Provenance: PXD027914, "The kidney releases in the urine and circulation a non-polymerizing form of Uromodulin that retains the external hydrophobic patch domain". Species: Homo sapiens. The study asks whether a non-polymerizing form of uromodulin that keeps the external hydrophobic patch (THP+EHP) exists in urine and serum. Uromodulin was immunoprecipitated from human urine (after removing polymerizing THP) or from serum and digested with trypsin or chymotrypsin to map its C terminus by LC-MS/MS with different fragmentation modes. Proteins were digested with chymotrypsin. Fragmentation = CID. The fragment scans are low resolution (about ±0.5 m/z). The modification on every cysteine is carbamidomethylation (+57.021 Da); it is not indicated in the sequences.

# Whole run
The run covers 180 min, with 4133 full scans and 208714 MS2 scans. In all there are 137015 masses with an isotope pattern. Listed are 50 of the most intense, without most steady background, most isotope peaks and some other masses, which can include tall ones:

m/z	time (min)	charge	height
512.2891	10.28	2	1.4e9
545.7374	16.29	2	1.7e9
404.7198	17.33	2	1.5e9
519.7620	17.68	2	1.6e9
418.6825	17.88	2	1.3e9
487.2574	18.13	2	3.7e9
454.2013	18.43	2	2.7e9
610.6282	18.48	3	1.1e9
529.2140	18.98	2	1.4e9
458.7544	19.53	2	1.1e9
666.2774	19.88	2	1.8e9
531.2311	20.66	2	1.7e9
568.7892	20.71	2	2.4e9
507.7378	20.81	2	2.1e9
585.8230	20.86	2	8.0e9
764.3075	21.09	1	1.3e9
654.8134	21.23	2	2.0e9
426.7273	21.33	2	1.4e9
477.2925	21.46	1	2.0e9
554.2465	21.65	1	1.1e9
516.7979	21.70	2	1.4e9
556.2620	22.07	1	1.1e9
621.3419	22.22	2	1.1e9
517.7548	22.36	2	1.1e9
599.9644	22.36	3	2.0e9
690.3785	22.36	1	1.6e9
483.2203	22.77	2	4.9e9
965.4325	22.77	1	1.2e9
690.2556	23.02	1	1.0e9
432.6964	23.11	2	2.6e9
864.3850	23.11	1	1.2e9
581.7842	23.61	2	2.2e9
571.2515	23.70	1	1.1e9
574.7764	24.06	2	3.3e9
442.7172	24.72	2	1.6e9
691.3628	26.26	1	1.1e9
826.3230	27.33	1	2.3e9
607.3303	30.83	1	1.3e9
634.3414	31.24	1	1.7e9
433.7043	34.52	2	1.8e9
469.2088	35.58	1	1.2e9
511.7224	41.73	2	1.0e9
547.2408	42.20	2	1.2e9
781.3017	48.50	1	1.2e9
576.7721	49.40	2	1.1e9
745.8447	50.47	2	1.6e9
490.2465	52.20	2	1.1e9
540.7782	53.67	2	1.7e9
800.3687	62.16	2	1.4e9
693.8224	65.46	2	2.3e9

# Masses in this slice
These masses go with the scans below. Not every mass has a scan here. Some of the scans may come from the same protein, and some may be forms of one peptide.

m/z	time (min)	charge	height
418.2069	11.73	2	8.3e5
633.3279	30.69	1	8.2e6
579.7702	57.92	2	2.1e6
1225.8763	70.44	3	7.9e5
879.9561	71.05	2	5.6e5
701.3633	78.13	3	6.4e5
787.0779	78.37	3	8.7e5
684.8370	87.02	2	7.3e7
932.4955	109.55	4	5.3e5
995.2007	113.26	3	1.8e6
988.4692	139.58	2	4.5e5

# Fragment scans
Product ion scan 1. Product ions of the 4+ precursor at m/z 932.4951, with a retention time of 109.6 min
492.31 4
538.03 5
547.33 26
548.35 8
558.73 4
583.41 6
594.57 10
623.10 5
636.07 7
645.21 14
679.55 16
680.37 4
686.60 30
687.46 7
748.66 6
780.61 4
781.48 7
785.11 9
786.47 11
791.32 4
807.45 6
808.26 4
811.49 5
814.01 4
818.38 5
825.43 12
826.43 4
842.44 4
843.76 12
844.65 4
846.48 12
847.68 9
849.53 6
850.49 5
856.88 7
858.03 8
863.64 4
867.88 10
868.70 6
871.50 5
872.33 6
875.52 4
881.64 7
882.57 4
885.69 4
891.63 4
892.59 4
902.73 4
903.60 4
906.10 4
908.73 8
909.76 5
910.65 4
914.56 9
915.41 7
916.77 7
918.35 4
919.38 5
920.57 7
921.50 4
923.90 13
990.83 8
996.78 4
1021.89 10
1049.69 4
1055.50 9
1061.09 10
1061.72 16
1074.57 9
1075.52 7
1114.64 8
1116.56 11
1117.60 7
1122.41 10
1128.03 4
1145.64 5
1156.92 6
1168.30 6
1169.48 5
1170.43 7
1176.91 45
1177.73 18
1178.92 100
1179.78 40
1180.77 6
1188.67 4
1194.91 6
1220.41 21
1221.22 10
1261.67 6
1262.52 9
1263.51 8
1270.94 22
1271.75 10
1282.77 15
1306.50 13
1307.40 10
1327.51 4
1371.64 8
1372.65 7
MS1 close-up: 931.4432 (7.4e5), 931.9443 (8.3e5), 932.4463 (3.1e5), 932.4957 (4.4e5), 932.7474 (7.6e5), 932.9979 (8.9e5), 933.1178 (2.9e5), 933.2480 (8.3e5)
Peak assignments: b23²⁺ (1178.92) | y23²⁺ (1176.91) | y13²⁺ (686.60) | y4 (547.33) | y25²⁺ (1270.94) | y24²⁺ (1220.41) | b12²⁺ (645.21) | b26²⁺ (1306.50) | b16²⁺ (843.76) | b8 (846.48) | b23³⁺ (786.47) | y10 (1116.56) | b11²⁺ (594.57) | y20²⁺ (1021.89) | b32³⁺ (1061.09) | b22²⁺ (1122.41) | y23³⁺ or b15-H2O²⁺ (785.11) | b10 (1074.57) | y4 iso1 (548.35) | y13 (1371.64) | y8 (920.57) | y10 iso1 (1117.60) | y13 iso1 (1372.65) | b10 iso1 (1075.52) | y7 (849.53) | b4 (492.31) | y8 iso1 (921.50)
Assignment: HIQIPSGIVEITSPNVGTDGRALPGTPVASSQPRFQ, firm

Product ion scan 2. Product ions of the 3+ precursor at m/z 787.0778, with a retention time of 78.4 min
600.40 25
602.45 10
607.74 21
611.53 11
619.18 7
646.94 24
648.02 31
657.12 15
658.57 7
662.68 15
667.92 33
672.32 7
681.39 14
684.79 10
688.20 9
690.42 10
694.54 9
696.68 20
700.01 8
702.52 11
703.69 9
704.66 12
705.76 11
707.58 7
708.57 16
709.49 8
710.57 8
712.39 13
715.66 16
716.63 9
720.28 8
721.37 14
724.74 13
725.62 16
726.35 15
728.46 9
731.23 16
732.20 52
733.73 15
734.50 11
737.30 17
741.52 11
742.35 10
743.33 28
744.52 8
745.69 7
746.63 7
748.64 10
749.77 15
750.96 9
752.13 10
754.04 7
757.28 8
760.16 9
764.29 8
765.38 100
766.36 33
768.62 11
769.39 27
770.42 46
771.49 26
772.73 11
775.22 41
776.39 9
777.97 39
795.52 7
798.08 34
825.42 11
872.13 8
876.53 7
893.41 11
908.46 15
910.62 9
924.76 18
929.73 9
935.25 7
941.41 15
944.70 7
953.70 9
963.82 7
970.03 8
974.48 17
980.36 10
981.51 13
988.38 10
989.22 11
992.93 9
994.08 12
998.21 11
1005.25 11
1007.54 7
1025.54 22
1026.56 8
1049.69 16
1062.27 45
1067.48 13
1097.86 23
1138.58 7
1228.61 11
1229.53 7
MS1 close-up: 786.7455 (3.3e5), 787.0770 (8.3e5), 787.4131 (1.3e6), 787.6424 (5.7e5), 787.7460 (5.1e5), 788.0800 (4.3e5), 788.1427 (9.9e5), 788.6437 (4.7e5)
Peak assignments: y6 (765.38) | b22³⁺ (732.20) | b8 (770.42) | b21²⁺ (1062.27) | b17²⁺ (798.08) | y6 iso1 (766.36) | y12²⁺ (667.92) | b8 iso1 (771.49) | b14²⁺ (646.94) | b11 (1025.54) | y9 (1067.48) | y19²⁺ (994.08) | b20²⁺ (998.21) | b13²⁺ (611.53) | y7 (893.41) | b15²⁺ (690.42) | b11 iso1 (1026.56) | y7-NH3 (876.53) | y10 (1138.58) | y15²⁺ (795.52) | b11-H2O (1007.54) | y11²⁺ (619.18)
Assignment: VGTDGRALPGTPVASSQPRFQAF, firm

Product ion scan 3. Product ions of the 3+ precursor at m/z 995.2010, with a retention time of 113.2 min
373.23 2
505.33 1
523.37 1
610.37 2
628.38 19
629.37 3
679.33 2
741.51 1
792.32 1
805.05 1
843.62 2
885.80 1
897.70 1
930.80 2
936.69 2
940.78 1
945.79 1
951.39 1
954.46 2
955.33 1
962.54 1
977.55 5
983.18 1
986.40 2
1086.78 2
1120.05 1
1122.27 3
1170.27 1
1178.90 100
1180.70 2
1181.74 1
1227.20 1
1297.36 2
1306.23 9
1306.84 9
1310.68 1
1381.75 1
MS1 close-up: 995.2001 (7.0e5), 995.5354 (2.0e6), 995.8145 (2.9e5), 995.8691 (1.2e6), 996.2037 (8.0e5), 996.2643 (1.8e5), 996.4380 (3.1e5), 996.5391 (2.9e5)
Compared with scan 1, the neutral mass is about 743.37 Da lighter. Shared peaks include scan 1's b22²⁺, b23²⁺ and b26²⁺. Moved by the same mass: scan 1's y13 to 628.38 (y7 here).
Peak assignments: b23²⁺ (1178.90) | y7 (628.38) | b26²⁺ (1306.23) | y7 iso1 (629.37) | b22²⁺ (1122.27) | y7-H2O (610.37)
Assignment: HIQIPSGIVEITSPNVGTDGRALPGTPVAS, good

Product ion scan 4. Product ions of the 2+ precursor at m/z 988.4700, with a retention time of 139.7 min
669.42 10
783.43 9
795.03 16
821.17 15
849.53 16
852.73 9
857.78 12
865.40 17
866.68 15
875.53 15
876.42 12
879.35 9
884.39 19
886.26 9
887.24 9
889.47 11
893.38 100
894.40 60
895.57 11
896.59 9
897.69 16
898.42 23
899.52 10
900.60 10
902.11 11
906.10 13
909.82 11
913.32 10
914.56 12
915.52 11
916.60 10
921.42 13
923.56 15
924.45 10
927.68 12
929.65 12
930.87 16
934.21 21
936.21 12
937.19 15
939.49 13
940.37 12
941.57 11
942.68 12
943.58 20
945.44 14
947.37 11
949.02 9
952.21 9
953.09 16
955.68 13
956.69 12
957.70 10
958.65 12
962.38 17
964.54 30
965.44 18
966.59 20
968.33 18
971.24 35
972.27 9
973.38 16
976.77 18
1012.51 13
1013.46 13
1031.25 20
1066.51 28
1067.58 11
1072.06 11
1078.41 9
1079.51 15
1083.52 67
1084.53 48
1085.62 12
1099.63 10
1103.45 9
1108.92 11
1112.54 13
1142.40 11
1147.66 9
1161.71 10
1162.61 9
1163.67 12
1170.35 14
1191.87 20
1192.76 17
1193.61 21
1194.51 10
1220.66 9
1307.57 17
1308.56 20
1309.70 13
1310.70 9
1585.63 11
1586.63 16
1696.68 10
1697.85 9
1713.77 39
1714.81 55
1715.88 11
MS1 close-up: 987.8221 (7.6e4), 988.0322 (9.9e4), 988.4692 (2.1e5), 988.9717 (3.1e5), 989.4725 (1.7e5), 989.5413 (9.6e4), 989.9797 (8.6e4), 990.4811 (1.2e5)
Peak assignments: y7 (893.38) | b10 (1083.52) | y7 iso1 (894.40) | b10 iso1 (1084.53) | b15 (1713.77) | y8 (964.54) | b10-NH3 (1066.51) | b8 (898.42) | y10 (1193.61) | y8 iso1 (965.44) | y11 (1307.57) | b9 (1012.51) | y8-NH3 (947.37) | b14 (1585.63) | b10-NH3 iso1 (1067.58) | b6 (669.42) | b8 iso1 (899.52) | y10 iso1 (1194.51) | y9 (1078.41) | b7 (783.43)
Assignment: IEVLDVNDNAPEFEQPF, firm

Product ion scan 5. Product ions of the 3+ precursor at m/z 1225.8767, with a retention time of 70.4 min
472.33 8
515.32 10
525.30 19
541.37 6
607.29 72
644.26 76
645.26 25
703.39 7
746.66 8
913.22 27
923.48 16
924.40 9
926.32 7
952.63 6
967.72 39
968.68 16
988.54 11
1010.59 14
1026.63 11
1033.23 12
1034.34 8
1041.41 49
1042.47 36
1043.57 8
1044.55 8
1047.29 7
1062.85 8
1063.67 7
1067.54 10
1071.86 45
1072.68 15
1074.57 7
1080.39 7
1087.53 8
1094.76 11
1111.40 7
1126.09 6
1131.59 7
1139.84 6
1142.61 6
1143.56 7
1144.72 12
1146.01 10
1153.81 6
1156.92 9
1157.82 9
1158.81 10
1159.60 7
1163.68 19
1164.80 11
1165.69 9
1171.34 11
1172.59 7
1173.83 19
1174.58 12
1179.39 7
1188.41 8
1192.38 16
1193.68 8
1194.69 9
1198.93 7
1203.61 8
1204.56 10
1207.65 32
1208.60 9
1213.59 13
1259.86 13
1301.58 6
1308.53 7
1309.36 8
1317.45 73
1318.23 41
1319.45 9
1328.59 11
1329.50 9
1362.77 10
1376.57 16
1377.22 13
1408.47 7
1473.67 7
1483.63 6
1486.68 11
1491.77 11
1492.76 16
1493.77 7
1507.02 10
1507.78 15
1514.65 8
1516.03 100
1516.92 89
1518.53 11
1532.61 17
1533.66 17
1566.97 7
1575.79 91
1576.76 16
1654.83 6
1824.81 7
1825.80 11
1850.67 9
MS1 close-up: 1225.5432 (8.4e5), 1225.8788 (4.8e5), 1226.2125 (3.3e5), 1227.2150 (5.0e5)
Peak assignments: no ion series assigned
Assignment: not identified

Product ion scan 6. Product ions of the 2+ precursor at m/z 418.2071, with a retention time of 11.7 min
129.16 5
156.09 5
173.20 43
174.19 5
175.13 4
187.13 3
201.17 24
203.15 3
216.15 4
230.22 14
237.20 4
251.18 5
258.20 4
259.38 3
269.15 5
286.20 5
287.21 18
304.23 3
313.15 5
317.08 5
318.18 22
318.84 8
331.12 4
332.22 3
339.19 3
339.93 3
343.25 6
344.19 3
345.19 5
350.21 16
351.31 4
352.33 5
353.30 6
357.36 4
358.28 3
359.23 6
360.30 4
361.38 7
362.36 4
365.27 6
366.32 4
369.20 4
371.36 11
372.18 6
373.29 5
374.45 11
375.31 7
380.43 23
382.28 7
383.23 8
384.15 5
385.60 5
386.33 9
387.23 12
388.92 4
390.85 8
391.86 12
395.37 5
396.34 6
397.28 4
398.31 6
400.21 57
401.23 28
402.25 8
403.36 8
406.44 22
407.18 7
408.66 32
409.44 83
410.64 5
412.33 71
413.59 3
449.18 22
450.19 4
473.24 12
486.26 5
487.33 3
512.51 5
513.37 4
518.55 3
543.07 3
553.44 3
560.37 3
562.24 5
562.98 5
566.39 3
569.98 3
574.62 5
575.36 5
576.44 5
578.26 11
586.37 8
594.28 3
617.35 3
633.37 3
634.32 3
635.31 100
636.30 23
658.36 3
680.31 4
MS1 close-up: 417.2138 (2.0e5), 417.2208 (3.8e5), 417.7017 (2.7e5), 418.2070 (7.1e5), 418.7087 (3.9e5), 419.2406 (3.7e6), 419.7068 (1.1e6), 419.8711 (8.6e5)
Peak assignments: y6 (635.31) | p-H2O²⁺ (409.44) | a2 (173.20) | b2 (201.17) | y6 iso1 (636.30) | y6²⁺ (318.18) | y4 (449.18) | y3 (350.21) | a3 (230.22) | b4 (387.23) | y5 (578.26) | y1 (156.09) | b5 (486.26) | b4-H2O (369.20) | y3 iso1 (351.31) | y4 iso1 (450.19) | b7 (680.31) | b3 (258.20) | y6-H2O (617.35)
Assignment: SLGEVGHH, firm

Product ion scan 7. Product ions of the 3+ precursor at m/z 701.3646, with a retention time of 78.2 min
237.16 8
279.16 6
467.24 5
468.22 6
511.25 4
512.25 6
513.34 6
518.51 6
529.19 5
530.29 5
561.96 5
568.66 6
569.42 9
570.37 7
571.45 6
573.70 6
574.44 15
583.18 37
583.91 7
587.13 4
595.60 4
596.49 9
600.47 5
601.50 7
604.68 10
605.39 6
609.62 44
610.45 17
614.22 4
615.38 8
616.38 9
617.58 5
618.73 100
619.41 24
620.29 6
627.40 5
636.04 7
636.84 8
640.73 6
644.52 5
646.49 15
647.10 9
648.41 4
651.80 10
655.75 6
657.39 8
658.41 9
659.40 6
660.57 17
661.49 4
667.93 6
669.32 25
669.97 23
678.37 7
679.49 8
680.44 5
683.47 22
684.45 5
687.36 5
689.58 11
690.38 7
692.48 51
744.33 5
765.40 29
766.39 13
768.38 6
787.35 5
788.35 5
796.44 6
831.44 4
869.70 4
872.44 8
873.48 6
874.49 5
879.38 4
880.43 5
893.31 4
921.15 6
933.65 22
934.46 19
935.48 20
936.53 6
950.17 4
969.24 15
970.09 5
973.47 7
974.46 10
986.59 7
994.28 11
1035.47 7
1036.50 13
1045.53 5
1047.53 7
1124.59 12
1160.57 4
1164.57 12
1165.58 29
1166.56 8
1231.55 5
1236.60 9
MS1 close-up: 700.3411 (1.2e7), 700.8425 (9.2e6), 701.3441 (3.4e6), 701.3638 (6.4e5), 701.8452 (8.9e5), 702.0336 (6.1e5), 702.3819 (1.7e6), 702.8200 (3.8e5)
Compared with scan 2, this peptide measures about 257.14 Da lighter. The peaks in common include that scan's y6, y11²⁺, y12²⁺ and y19²⁺. Shifted by that mass, divided by the ion's charge: that scan's b8 to 513.34 (b5 here), b11 to 768.38 (b8 here), b17²⁺ to 669.32 (b14²⁺ here), b21²⁺ to 933.65 (b18²⁺ here), b22³⁺ to 646.49 (b19³⁺ here).
Peak assignments: y6 (765.40) | b14²⁺ (669.32) | y11²⁺ (619.41) | b18²⁺ (933.65) | b14-H2O²⁺ (660.57) | b19³⁺ (646.49) | b19²⁺ (969.24) | y6 iso1 (766.39) | y19²⁺ (994.28) | b13-H2O²⁺ (596.49) | y2 (237.16) | b11 (1035.47) | b5 (513.34) | b13²⁺ (605.39) | b8 (768.38) | y12²⁺ (667.93) | y4 (512.25)
Assignment: DGRALPGTPVASSQPRFQAF, firm

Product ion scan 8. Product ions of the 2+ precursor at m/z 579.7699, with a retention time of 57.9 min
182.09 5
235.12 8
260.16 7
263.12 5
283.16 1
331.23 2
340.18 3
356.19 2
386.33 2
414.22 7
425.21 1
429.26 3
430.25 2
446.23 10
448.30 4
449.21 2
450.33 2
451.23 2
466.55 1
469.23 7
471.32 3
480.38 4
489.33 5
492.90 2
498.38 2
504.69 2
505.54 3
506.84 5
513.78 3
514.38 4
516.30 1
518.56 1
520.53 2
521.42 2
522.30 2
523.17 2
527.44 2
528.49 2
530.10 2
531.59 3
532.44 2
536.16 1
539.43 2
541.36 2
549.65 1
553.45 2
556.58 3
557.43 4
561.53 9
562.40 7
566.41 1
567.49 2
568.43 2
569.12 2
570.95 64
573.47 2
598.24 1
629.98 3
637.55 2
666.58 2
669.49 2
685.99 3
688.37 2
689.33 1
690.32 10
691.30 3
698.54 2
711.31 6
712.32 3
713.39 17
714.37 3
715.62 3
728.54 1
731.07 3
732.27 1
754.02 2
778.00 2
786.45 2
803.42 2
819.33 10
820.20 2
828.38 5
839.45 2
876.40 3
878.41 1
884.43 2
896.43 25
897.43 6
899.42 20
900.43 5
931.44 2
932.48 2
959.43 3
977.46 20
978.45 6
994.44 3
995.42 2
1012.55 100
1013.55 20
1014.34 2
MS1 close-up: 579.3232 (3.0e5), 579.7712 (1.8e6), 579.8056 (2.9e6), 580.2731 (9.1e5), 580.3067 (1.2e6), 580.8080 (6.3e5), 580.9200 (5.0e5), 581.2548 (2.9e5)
Peak assignments: p-H2O²⁺ (570.95) | y8 (896.43) | b9 (977.46) | b6 (690.32) | b7 (819.33) | a2 (235.12) | y4 (469.23) | b9 iso1 (978.45) | y8 iso1 (897.43) | y6 (711.31) | b2 (263.12) | y1 (182.09) | b4 (448.30) | b8 (876.40) | b6 iso1 (691.30) | y3 (340.18) | b9-H2O (959.43) | y4-H2O (451.23) | b7 iso1 (820.20) | b4 iso1 (449.21)
Assignment: DFGKLEEGTY, firm

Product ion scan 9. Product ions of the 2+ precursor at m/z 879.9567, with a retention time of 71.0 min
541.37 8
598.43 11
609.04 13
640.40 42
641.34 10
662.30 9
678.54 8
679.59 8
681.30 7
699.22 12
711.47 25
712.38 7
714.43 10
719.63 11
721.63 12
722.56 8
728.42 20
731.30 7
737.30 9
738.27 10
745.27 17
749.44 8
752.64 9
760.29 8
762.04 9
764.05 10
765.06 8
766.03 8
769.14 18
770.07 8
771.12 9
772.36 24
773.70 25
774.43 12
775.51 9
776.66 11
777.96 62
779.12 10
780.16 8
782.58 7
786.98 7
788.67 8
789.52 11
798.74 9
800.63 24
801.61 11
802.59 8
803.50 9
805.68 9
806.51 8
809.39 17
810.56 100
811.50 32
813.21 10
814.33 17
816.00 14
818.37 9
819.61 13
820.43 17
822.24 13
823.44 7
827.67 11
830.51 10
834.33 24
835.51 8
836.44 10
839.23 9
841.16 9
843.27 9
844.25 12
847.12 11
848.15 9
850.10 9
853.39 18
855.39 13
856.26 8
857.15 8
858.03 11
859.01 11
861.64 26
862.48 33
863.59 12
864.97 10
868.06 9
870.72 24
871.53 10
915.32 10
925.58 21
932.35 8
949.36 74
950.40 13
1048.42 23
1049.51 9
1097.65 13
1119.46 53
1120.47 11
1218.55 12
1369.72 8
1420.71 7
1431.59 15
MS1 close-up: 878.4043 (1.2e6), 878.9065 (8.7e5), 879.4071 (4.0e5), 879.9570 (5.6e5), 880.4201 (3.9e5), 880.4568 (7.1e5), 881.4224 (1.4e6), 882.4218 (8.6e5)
Peak assignments: b8 (810.56) | y9 (949.36) | b16²⁺ (777.96) | y11 (1119.46) | b6 (640.40) | b8 iso1 (811.50) | b7 (711.47) | y8 (834.33) | y10 (1048.42) | b9 (925.58) | b11 (1097.65) | y9 iso1 (950.40) | y12 (1218.55) | y11 iso1 (1120.47) | b6 iso1 (641.34) | y10 iso1 (1049.51) | y6 (662.30) | y8 iso1 (835.51) | b5 (541.37) | y9-NH3 (932.35) | y7-NH3 (760.29) | b14 (1369.72) | b7 iso1 (712.38) | a8 (782.58)
Assignment: LVTKVVAVDGDSGQNAW, firm

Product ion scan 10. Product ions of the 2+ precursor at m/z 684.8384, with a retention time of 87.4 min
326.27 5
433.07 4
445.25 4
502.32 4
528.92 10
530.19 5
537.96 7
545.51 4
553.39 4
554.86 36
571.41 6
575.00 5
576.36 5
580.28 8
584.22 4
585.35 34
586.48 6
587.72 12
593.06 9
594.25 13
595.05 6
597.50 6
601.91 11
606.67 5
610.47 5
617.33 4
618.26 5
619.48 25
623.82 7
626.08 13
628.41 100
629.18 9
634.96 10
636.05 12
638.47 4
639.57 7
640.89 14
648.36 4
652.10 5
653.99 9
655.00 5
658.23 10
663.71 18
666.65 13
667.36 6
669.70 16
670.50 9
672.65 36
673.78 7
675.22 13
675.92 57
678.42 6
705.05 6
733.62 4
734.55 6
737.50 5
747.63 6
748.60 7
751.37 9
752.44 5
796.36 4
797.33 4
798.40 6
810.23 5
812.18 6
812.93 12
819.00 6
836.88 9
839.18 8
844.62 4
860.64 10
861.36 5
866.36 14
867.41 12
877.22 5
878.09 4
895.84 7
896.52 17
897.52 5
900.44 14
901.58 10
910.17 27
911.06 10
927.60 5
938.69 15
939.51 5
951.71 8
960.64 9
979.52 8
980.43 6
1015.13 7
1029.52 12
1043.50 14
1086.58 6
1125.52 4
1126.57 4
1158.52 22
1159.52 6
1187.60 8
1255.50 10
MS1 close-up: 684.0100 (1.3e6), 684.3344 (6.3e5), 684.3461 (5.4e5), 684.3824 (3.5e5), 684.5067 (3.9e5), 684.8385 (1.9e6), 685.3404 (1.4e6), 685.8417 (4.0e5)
Relative to scan 8, the neutral mass is about 210.14 Da heavier. The peaks in common include that scan's y8. Moved by the same mass: scan 8's b4 to 658.23 (b6 here), b6 to 900.44 (b8 here), b7 to 1029.52 (b9 here), b8 to 1086.58 (b10 here), b9 to 1187.60 (b11 here).
Peak assignments: y11²⁺ (628.41) | p-H2O²⁺ (675.92) | b11-H2O²⁺ (585.35) | y10 (1158.52) | y8 (896.52) | y9 (1043.50) | b8 (900.44) | b11²⁺ (594.25) | b9 (1029.52) | y11 (1255.50) | b6 (658.23) | b8 iso1 (901.58) | b11 (1187.60) | b10 (1086.58) | y10 iso1 (1159.52) | b3 (326.27) | y8 iso1 (897.52) | b5 (530.19) | a4 (445.25) | a5 (502.32)
Assignment: IPDFGKLEEGTY, firm

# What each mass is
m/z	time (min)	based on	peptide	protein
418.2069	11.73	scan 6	SLGEVGHH	CAND1
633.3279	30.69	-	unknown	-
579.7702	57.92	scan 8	DFGKLEEGTY	ISLR
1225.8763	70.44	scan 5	unknown	-
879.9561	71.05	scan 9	LVTKVVAVDGDSGQNAW	PCDHB13 (or a close relative)
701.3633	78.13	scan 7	DGRALPGTPVASSQPRFQAF	ISLR
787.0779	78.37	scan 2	VGTDGRALPGTPVASSQPRFQAF	ISLR
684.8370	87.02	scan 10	IPDFGKLEEGTY	ISLR
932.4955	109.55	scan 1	HIQIPSGIVEITSPNVGTDGRALPGTPVASSQPRFQ	ISLR
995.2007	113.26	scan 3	HIQIPSGIVEITSPNVGTDGRALPGTPVAS	ISLR
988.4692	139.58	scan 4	IEVLDVNDNAPEFEQPF	PCDHB13

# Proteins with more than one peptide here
- Scans 1, 2, 3, 7, 8 and 10: 6 peptides of Immunoglobulin superfamily containing leucine-rich repeat protein (ISLR, O14498). These scans cover residues 270-307 and 314-325 of its 428 residues.
- Scans 4 and 9: 2 peptides of Protocadherin beta-13 (PCDHB13, Q9Y5F0). These scans cover residues 231-247 and 585-601 of its 798 residues. 1 of the peptides could also come from a close relative.